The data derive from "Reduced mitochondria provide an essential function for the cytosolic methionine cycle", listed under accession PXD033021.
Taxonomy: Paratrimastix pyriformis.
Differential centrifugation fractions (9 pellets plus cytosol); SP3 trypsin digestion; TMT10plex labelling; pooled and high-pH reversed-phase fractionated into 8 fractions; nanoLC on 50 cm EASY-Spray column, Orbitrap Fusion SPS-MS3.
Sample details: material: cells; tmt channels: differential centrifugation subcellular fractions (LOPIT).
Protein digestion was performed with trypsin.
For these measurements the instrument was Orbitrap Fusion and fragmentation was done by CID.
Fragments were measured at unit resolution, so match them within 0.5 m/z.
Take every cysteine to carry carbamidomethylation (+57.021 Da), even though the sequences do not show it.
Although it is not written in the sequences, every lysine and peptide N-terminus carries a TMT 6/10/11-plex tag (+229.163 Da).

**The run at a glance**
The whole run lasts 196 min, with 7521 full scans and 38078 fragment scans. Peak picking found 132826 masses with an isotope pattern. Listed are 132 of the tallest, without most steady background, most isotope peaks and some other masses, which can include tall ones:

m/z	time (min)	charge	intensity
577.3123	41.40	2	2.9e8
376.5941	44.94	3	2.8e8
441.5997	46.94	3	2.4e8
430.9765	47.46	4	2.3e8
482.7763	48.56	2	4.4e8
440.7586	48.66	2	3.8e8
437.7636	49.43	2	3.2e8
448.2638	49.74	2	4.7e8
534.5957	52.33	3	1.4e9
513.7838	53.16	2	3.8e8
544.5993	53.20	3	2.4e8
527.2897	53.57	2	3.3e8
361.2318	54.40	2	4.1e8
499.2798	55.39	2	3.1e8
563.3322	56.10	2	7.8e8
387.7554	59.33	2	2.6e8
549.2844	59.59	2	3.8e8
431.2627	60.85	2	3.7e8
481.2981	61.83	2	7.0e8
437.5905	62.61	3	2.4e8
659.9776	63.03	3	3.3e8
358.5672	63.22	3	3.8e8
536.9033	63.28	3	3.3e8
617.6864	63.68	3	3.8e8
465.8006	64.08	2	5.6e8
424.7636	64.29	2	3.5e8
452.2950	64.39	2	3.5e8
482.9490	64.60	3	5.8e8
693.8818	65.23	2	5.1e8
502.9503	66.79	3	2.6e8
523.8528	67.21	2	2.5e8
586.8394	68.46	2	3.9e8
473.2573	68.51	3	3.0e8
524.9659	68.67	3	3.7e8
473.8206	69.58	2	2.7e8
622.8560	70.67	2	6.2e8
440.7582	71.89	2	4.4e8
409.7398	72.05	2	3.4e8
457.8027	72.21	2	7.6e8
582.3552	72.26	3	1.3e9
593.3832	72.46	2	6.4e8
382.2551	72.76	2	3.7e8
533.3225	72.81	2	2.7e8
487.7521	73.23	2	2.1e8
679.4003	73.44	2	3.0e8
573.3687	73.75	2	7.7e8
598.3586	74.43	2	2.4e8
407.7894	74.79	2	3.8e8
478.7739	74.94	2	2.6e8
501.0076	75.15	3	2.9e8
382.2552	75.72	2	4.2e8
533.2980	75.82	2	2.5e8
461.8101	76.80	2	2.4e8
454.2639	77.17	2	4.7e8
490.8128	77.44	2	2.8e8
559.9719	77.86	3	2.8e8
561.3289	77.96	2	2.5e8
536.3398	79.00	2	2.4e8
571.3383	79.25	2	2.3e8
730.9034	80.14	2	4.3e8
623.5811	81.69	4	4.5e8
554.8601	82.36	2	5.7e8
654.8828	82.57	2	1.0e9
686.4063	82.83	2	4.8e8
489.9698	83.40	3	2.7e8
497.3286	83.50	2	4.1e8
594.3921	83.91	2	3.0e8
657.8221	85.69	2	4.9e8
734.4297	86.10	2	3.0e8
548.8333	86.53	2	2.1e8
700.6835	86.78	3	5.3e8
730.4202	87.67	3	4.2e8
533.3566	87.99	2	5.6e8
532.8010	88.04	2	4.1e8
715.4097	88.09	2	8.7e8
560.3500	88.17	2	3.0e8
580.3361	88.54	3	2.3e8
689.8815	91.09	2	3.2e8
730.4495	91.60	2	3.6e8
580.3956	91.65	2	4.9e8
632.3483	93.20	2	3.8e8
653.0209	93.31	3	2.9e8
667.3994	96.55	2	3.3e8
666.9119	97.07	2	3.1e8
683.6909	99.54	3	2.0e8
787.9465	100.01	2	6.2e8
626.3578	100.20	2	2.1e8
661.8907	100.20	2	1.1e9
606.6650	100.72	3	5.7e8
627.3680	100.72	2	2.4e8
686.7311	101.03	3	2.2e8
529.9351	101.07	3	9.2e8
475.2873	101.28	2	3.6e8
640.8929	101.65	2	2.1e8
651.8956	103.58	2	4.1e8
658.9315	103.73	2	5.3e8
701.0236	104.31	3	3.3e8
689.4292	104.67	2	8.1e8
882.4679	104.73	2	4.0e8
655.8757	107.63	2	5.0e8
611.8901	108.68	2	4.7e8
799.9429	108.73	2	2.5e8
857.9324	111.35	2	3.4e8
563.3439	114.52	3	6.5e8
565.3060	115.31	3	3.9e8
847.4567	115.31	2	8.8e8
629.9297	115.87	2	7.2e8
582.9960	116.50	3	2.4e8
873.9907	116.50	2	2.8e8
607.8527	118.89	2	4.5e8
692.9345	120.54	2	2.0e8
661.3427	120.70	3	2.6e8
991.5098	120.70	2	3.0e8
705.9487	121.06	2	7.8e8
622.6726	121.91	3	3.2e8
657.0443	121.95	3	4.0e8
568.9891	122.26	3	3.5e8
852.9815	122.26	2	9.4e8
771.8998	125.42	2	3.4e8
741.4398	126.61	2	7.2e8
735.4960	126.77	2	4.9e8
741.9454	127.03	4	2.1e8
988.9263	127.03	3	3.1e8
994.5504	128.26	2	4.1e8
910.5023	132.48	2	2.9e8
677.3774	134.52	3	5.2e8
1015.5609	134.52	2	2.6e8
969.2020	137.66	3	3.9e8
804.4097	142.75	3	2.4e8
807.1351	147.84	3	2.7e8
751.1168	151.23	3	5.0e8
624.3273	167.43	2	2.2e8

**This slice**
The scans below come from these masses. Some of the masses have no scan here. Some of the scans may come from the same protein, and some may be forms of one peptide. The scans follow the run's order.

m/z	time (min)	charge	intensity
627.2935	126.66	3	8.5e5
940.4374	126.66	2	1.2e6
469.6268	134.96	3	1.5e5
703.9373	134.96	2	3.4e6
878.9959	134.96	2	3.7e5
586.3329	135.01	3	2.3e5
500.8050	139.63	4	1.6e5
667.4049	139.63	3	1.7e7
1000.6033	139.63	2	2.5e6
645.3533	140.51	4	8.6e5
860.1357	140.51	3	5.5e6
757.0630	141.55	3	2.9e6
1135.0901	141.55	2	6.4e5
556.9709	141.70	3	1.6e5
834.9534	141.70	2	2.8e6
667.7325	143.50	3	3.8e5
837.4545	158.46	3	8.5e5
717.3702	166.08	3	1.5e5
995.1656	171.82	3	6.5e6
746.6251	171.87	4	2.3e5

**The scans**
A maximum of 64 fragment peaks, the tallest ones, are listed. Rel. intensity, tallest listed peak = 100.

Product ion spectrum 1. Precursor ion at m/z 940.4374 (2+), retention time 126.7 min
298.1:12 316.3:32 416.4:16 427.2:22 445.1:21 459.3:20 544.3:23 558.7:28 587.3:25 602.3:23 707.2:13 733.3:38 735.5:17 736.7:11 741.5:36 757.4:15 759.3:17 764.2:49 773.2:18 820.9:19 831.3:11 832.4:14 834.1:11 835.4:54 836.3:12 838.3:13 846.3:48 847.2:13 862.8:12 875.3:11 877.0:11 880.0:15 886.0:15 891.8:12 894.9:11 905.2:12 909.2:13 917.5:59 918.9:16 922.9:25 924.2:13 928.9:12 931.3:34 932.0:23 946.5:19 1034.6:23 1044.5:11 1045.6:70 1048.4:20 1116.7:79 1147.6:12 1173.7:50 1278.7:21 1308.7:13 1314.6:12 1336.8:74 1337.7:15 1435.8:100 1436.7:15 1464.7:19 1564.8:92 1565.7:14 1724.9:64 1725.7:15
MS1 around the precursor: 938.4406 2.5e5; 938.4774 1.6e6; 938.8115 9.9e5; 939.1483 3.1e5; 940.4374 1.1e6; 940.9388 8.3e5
Labelled peaks:
316.3,y2 +CH
445.1,y3 +E
544.3,y4 +V
707.2,y5 +Y
764.2,y6 +G
835.4,y7 +A
1034.6,y9 +AQ
1147.6,y10 +L
1278.7,y11 +M
1464.7,y13 +GE
416.4,b1 +W
602.3,b3 +GE
846.3,b5 +ML
917.5,b6 +A
1045.6,b7 +Q
1116.7,b8 +A
1173.7,b9 +G
1336.8,b10 +Y
1435.8,b11 +V
1564.8,b12 +E
1724.9,b13 +C
298.1,y2-H2O
427.2,y3-H2O
946.5,y8-NH3
1308.7,a10
931.3,prec-H2O^2
836.3,y7 isotope
847.2,b5 isotope
1337.7,b10 isotope
1436.7,b11 isotope
1565.7,b12 isotope
1725.7,b13 isotope
Assignment: WGEMLAQAGYVECH, probability 0.99
Source protein: Narbonolide/10-deoxymethynolide synthase PikA1 (PAPYR_8948, A0ABQ8U9J5)

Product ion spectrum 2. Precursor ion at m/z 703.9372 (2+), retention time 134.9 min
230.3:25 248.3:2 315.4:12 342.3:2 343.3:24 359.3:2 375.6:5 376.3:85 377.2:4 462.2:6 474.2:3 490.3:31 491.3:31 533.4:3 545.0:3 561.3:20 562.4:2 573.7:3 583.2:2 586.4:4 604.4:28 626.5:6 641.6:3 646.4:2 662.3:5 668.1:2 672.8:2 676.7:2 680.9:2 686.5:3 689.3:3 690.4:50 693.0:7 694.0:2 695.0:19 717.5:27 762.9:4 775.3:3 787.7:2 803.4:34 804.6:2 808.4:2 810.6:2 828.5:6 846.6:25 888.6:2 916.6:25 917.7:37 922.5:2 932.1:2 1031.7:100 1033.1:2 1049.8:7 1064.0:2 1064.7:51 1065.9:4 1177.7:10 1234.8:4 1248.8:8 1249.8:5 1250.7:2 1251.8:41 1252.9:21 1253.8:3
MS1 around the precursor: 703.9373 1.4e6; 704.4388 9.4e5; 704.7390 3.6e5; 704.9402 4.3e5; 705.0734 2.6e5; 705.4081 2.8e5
Labelled peaks:
376.3,y1 +K
491.3,y2 +D
604.4,y3 +I
717.5,y4 +L
846.6,y5 +E
917.7,y6 +A
1064.7,y7 +F
343.3,b1 +L
490.3,b2 +F
561.3,b3 +A
690.4,b4 +E
803.4,b5 +L
916.6,b6 +I
1031.7,b7 +D
474.2,y2-NH3
586.4,y3-H2O
828.5,y5-H2O
315.4,a1
462.2,a2
533.4,a3
662.3,a4
888.6,a6
695.0,prec-H2O^2
377.2,y1 isotope
562.4,b3 isotope
804.6,b5 isotope
Assignment: LFAELIDK, probability 0.99
Source protein: Narbonolide/10-deoxymethynolide synthase PikA1 (PAPYR_8948, A0ABQ8U9J5)

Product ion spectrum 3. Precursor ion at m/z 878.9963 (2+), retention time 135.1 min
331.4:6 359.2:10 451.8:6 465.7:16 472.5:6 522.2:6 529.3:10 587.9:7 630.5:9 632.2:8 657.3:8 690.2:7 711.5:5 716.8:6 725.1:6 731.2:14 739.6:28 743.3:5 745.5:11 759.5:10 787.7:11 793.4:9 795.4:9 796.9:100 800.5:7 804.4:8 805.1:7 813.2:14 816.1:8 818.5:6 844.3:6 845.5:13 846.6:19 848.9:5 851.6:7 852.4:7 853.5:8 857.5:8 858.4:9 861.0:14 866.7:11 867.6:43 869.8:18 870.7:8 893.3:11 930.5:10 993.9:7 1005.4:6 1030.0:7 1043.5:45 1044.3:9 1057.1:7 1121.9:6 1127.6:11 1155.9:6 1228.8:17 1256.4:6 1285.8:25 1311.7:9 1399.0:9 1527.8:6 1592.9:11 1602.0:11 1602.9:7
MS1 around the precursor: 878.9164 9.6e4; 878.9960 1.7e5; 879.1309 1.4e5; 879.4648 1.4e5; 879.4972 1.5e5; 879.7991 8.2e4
Labelled peaks:
630.5,y6
759.5,y7 +E
858.4,y8 +V
1228.8,y11 +PLC
1285.8,y12 +G
1399.0,y13 +L
359.2,b1 +E
472.5,b2 +L
529.3,b3 +G
739.6,b5 +PL
1127.6,b8 +CVE
1311.7,b10 +LA
331.4,a1
711.5,a5
869.8,prec-H2O^2
Assignment: ELGPLCVELAIASR, probability 0.99
Source protein: Narbonolide/10-deoxymethynolide synthase PikA1 (PAPYR_8948, A0ABQ8U9J5)

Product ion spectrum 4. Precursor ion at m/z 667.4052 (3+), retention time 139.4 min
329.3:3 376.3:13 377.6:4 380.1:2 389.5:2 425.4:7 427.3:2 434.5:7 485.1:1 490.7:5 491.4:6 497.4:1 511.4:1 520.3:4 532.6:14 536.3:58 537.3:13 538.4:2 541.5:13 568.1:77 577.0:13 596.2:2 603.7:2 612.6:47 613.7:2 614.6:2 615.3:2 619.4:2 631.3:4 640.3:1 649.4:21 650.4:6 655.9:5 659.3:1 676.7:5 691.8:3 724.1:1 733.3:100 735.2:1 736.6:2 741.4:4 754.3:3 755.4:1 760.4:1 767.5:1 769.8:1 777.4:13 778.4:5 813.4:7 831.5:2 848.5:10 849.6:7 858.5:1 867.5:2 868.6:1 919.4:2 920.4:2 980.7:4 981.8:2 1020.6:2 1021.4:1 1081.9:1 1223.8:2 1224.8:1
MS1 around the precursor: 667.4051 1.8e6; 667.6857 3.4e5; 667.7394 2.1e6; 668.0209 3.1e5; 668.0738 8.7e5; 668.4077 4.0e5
Labelled peaks:
376.3,y1 +K
536.3,y2 +C
649.4,y3 +L
777.4,y4 +Q
848.5,y5 +A
919.4,y6 +A
329.3,b1 +V
867.5,b7
434.5,b7^2
980.7,b8 +L
490.7,b8^2
541.5,b9^2 +T
577.0,b10^2 +A
1223.8,b11 +A
612.6,b11^2
733.3,b13^2 +QL
831.5,y5-NH3
532.6,b9-H2O^2
568.1,b10-H2O^2
537.3,y2 isotope
650.4,y3 isotope
778.4,y4 isotope
868.6,b7 isotope
981.8,b8 isotope
1224.8,b11 isotope
Assignment: VPAVGTLLTAAQLCK, probability 0.99
Source protein: Narbonolide/10-deoxymethynolide synthase PikA1 (PAPYR_8948, A0ABQ8U9J5)

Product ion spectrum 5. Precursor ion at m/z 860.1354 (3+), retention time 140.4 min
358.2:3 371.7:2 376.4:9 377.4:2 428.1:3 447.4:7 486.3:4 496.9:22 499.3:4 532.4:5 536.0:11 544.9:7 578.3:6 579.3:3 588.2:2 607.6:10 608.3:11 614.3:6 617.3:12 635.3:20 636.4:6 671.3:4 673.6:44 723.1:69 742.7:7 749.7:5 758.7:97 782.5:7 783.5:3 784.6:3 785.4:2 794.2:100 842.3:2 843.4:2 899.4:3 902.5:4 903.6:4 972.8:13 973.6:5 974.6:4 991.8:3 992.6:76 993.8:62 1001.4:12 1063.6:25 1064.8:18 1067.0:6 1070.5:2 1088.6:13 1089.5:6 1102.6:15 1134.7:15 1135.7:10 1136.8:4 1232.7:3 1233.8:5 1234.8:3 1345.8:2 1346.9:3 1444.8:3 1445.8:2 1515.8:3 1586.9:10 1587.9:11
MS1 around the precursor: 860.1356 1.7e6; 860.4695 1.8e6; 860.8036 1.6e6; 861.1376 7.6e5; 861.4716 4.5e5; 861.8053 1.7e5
Labelled peaks:
376.4,y1 +K
447.4,y2 +A
578.3,y3 +M
635.3,y4 +G
782.5,y5 +F
992.6,y7 +PL
496.9,y7^2
1063.6,y8 +A
532.4,y8^2
1134.7,y9 +A
1233.8,y10 +V
1346.9,y11 +L
486.3,b3 +GAQ
614.3,b5 +GA
671.3,b6 +G
902.5,b8 +AC
1088.6,b10 +SV
1232.7,b12 +SG
1345.8,b13 +L
673.6,b13^2
1444.8,b14 +V
723.1,b14^2
1515.8,b15 +A
758.7,b15^2
1586.9,b16 +A
794.2,b16^2
972.8,b19^2 +PLF
1001.4,b20^2 +G
377.4,y1 isotope
636.4,y4 isotope
783.5,y5 isotope
1064.8,y8 isotope
1089.5,b10 isotope
1135.7,y9 isotope
1234.8,y10 isotope
1445.8,b14 isotope
1587.9,b16 isotope
Assignment: GAQGAGACSVSGLVAAPLFGMAK, probability 0.99
Source protein: Narbonolide/10-deoxymethynolide synthase PikA1 (PAPYR_8948, A0ABQ8U9J5)

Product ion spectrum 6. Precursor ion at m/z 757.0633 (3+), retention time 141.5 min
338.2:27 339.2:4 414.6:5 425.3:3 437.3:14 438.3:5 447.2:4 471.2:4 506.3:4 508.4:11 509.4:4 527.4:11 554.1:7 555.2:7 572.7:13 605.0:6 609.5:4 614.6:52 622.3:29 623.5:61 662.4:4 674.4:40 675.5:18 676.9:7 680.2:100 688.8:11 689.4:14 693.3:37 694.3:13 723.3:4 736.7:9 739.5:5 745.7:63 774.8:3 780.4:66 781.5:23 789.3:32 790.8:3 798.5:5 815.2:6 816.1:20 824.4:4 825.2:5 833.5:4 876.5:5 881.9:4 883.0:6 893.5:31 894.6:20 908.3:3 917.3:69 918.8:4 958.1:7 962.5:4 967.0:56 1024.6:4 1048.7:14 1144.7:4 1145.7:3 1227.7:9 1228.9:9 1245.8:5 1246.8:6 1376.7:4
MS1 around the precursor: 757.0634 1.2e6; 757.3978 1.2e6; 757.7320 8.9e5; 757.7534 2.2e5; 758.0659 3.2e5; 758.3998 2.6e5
Labelled peaks:
338.2,y2 +YR
437.3,y3 +V
622.3,y5 +NA
693.3,y6 +A
780.4,y7 +S
893.5,y8 +L
447.2,y8^2
1024.6,y9 +M
798.5,y14^2
527.4,b3 +ALL
674.4,b4 +F
1144.7,b8
572.7,b8^2
1245.8,b9 +T
623.5,b9^2
1376.7,b10 +M
688.8,b10^2
745.7,b11^2 +L
789.3,b12^2 +S
824.4,b13^2 +A
917.3,b15^2 +NA
967.0,b16^2 +V
876.5,y8-NH3
1227.7,b9-H2O
614.6,b9-H2O^2
680.2,b10-H2O^2
736.7,b11-H2O^2
508.4,y4 or b7^2
438.3,y3 isotope
675.5,b4 isotope
694.3,y6 isotope
781.5,y7 isotope
894.6,y8 isotope
1145.7,b8 isotope
Assignment: ALLFPEDETMLSANAVYR, probability 0.99
Source protein: Narbonolide/10-deoxymethynolide synthase PikA1 (PAPYR_8948, A0ABQ8U9J5)

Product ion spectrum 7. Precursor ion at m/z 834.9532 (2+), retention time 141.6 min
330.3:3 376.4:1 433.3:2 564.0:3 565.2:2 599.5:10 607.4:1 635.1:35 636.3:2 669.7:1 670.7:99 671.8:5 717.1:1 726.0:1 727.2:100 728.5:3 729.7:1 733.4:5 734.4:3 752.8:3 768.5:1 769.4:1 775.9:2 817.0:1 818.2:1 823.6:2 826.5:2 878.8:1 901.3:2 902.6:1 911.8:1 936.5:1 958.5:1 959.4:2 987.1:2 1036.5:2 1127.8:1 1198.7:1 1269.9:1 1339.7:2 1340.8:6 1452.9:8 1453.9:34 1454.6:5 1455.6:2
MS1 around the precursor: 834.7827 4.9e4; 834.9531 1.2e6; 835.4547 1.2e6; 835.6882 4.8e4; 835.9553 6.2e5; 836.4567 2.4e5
Labelled peaks:
330.3,y3 +LPT
733.4,b5
599.5,b11^2
1452.9,b14 +AAL
734.4,b5 isotope
Assignment: MGFPAPAGPAAAALPT, probability 0.90
Source protein: Narbonolide/10-deoxymethynolide synthase PikA1 (PAPYR_8948, A0ABQ8U9J5)

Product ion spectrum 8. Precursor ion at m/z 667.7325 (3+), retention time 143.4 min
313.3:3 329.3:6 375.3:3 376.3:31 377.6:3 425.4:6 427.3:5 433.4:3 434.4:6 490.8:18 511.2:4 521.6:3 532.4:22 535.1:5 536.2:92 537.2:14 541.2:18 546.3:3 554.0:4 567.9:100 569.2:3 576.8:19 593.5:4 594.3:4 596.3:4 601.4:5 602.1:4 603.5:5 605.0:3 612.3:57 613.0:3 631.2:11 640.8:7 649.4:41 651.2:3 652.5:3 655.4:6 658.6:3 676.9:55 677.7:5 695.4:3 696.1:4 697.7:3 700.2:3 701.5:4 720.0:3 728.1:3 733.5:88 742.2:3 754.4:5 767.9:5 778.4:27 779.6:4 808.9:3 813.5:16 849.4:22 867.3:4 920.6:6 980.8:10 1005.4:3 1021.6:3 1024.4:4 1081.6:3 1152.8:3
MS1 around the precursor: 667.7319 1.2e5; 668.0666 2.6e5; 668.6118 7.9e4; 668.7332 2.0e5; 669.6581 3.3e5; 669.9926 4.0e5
Against scan 4, the neutral mass is about 0.98 Da heavier. Shared peaks include that scan's b8^2, b9^2, b10^2, b11^2, b13^2, y1, y2 and y3.
Labelled peaks:
376.3,y1 +K
536.2,y2 +C
649.4,y3 +L
778.4,y4 +Q[Deamidated]
849.4,y5 +A
920.6,y6 +A
1021.6,y7 +T
567.9,y8^2 +L
329.3,b1 +V
596.3,b4 +PAV
754.4,b6 +GT
980.8,b8 +LL
490.8,b8^2
1081.6,b9 +T
541.2,b9^2
1152.8,b10 +A
576.8,b10^2
612.3,b11^2 +A
676.9,b12^2 +Q[Deamidated]
733.5,b13^2 +L
813.5,b14^2 +C
532.4,b9-H2O^2
537.2,y2 isotope
779.6,y4 isotope
Assignment: VPAVGTLLTAAQ[Deamidated]LCK, probability 0.99
Source protein: Narbonolide/10-deoxymethynolide synthase PikA1 (PAPYR_8948, A0ABQ8U9J5)

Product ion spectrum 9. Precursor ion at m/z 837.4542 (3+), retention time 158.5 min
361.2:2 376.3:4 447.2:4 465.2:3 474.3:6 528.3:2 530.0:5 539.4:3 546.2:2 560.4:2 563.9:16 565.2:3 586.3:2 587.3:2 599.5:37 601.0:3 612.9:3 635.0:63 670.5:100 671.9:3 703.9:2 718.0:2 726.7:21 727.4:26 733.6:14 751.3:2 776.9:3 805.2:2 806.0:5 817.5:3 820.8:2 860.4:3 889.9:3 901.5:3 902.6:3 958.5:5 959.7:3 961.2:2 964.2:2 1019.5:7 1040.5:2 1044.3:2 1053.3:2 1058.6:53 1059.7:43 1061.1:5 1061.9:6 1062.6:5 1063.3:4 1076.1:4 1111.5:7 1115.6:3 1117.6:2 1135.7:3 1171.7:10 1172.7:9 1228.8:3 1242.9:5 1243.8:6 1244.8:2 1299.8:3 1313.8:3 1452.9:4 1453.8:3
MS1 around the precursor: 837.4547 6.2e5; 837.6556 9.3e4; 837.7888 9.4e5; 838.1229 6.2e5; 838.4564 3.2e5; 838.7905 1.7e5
Relative to scan 7, the neutral mass is about 841.45 Da heavier. The peaks in common include scan 7's b5, b11^2 and b14. Moved by the same mass: scan 7's y3 to 1171.7 (y10 here).
Labelled peaks:
474.3,y4
860.4,y7 +CLL
1058.6,y9 +PT
530.0,y9^2
1171.7,y10 +L
586.3,y10^2
1313.8,y12 +AA
776.9,y15^2 +PAA
733.6,b5
901.5,b7 +PA
958.5,b8 +G
563.9,b10^2 +PA
599.5,b11^2 +A
635.0,b12^2 +A
670.5,b13^2 +A
1452.9,b14 +L
726.7,b14^2
612.9,y11-H2O^2
718.0,b14-H2O^2
959.7,b8 isotope
1059.7,y9 isotope
1172.7,y10 isotope
1453.8,b14 isotope
Assignment: MGFPAPAGPAAAALPTCLLLADR, probability 0.99
Source protein: Narbonolide/10-deoxymethynolide synthase PikA1 (PAPYR_8948, A0ABQ8U9J5)

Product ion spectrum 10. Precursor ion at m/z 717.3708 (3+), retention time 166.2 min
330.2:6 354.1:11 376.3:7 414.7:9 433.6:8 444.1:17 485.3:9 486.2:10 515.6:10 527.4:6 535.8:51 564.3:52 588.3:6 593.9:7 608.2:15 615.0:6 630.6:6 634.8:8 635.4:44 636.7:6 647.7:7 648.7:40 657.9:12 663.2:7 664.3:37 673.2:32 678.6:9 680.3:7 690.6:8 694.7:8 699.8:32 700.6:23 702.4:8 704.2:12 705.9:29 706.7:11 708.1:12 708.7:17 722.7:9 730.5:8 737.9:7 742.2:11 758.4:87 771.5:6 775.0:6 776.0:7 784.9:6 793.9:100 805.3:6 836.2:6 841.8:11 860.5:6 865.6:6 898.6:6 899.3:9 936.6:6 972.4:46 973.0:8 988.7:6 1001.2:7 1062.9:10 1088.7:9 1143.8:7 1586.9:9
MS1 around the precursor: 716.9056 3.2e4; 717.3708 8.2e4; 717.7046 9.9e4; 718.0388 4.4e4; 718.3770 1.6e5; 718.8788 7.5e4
Compared with scan 5, the neutral mass is about 428.29 Da lighter. Shared peaks include scan 5's b10, b13^2, b14^2, b15^2, b16, b16^2, b19^2 and b20^2. Moved by the same mass: that scan's y5 to 354.1 (y3 here), y7 to 564.3 (y5 here), y8 to 635.4 (y6 here), y10 to 805.3 (y8 here).
Labelled peaks:
354.1,y3 +FGM
564.3,y5 +PL
635.4,y6 +A
805.3,y8 +VA
486.2,b3 +GAQ
742.2,b7
1088.7,b10 +CSV
588.3,b11^2 +S
673.2,b13^2 +GL
722.7,b14^2 +V
758.4,b15^2 +A
1586.9,b16 +A
793.9,b16^2
899.3,b18^2 +PL
972.4,b19^2 +F
1001.2,b20^2 +G
535.8,b10-H2O^2
664.3,b13-H2O^2
784.9,b16-H2O^2
330.2,a2
Assignment: GAQGAGACSVSGLVAAPLFGM, probability 0.90
Source protein: Narbonolide/10-deoxymethynolide synthase PikA1 (PAPYR_8948, A0ABQ8U9J5)

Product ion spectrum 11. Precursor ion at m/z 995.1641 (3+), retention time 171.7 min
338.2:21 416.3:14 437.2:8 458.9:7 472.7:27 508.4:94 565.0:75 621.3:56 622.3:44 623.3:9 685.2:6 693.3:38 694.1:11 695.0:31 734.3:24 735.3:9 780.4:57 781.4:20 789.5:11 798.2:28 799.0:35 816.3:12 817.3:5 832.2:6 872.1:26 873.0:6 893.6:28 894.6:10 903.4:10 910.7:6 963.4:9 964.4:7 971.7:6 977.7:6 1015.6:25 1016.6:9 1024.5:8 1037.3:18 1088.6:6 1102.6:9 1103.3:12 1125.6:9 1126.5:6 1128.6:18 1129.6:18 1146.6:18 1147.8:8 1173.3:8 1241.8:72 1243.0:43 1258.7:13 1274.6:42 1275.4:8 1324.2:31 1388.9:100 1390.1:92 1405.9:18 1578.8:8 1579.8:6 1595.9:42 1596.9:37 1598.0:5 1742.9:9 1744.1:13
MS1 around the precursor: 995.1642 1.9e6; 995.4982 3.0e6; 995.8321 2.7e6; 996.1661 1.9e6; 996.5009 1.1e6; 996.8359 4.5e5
Compared with scan 6, this peptide measures about 714.30 Da heavier. Recurring here: scan 6's y2, y3, y6, y7, y8, y9 and y14^2. Shifted by that mass, divided by the ion's charge: scan 6's b3 to 1241.8 (b9 here), b4 to 1388.9 (b10 here), b11^2 to 1102.6 (b17^2 here), b12^2 to 1146.6 (b18^2 here).
Labelled peaks:
338.2,y2 +YR
437.2,y3 +V
508.4,y4 +A
693.3,y6 +AN
780.4,y7 +S
893.6,y8 +L
1024.5,y9 +M
1125.6,y10 +T
1595.9,y14
798.2,y14^2
1742.9,y15 +F
872.1,y15^2
734.3,b4
416.3,b5^2 +P
1015.6,b7 +LA
1128.6,b8 +L
565.0,b8^2
1241.8,b9 +L
1388.9,b10 +F
695.0,b10^2
1102.6,b17^2
1146.6,b18^2 +S
1578.8,y14-NH3
789.5,y14-H2O^2
971.7,b15-H2O^2
1037.3,b16-H2O^2
694.1,y6 isotope
735.3,b4 isotope
781.4,y7 isotope
894.6,y8 isotope
1016.6,b7 isotope
1126.5,y10 isotope
1243.0,b9 isotope
1579.8,y14-NH3 isotope
1596.9,y14 isotope
Assignment: ETCNPLALLFPEDETMLSANAVYR, probability 0.99
Source protein: Narbonolide/10-deoxymethynolide synthase PikA1 (PAPYR_8948, A0ABQ8U9J5)

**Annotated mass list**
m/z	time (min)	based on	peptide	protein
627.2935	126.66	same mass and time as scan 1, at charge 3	WGEMLAQAGYVECH	Narbonolide/10-deoxymethynolide synthase PikA1 (A0ABQ8U9J5)
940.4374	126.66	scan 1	WGEMLAQAGYVECH	Narbonolide/10-deoxymethynolide synthase PikA1 (A0ABQ8U9J5)
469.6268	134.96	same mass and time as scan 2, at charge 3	LFAELIDK	Narbonolide/10-deoxymethynolide synthase PikA1 (A0ABQ8U9J5)
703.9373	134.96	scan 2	LFAELIDK	Narbonolide/10-deoxymethynolide synthase PikA1 (A0ABQ8U9J5)
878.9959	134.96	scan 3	ELGPLCVELAIASR	Narbonolide/10-deoxymethynolide synthase PikA1 (A0ABQ8U9J5)
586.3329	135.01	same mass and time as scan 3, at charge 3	ELGPLCVELAIASR	Narbonolide/10-deoxymethynolide synthase PikA1 (A0ABQ8U9J5)
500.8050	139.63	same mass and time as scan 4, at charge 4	VPAVGTLLTAAQLCK	Narbonolide/10-deoxymethynolide synthase PikA1 (A0ABQ8U9J5)
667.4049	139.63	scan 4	VPAVGTLLTAAQLCK	Narbonolide/10-deoxymethynolide synthase PikA1 (A0ABQ8U9J5)
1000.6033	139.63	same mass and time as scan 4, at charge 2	VPAVGTLLTAAQLCK	Narbonolide/10-deoxymethynolide synthase PikA1 (A0ABQ8U9J5)
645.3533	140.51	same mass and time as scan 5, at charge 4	GAQGAGACSVSGLVAAPLFGMAK	Narbonolide/10-deoxymethynolide synthase PikA1 (A0ABQ8U9J5)
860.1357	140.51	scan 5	GAQGAGACSVSGLVAAPLFGMAK	Narbonolide/10-deoxymethynolide synthase PikA1 (A0ABQ8U9J5)
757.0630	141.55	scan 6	ALLFPEDETMLSANAVYR	Narbonolide/10-deoxymethynolide synthase PikA1 (A0ABQ8U9J5)
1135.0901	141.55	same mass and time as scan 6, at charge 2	ALLFPEDETMLSANAVYR	Narbonolide/10-deoxymethynolide synthase PikA1 (A0ABQ8U9J5)
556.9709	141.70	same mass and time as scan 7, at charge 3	MGFPAPAGPAAAALPT	Narbonolide/10-deoxymethynolide synthase PikA1 (A0ABQ8U9J5)
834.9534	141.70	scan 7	MGFPAPAGPAAAALPT	Narbonolide/10-deoxymethynolide synthase PikA1 (A0ABQ8U9J5)
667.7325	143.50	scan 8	VPAVGTLLTAAQ[Deamidated]LCK	Narbonolide/10-deoxymethynolide synthase PikA1 (A0ABQ8U9J5)
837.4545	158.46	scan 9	MGFPAPAGPAAAALPTCLLLADR	Narbonolide/10-deoxymethynolide synthase PikA1 (A0ABQ8U9J5)
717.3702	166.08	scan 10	GAQGAGACSVSGLVAAPLFGM	Narbonolide/10-deoxymethynolide synthase PikA1 (A0ABQ8U9J5)
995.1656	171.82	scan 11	ETCNPLALLFPEDETMLSANAVYR	Narbonolide/10-deoxymethynolide synthase PikA1 (A0ABQ8U9J5)
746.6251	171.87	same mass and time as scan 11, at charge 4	ETCNPLALLFPEDETMLSANAVYR	Narbonolide/10-deoxymethynolide synthase PikA1 (A0ABQ8U9J5)

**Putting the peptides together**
- Scans 1, 2, 3, 4, 5, 6, 7, 8, 9, 10 and 11: 10 peptides of Narbonolide/10-deoxymethynolide synthase PikA1 (PAPYR_8948, A0ABQ8U9J5). These scans cover residues 4151-4165, 4222-4235, 4246-4269, 4449-4462, 4498-4520, 4568-4575 and 4638-4660 of its 17079 residues.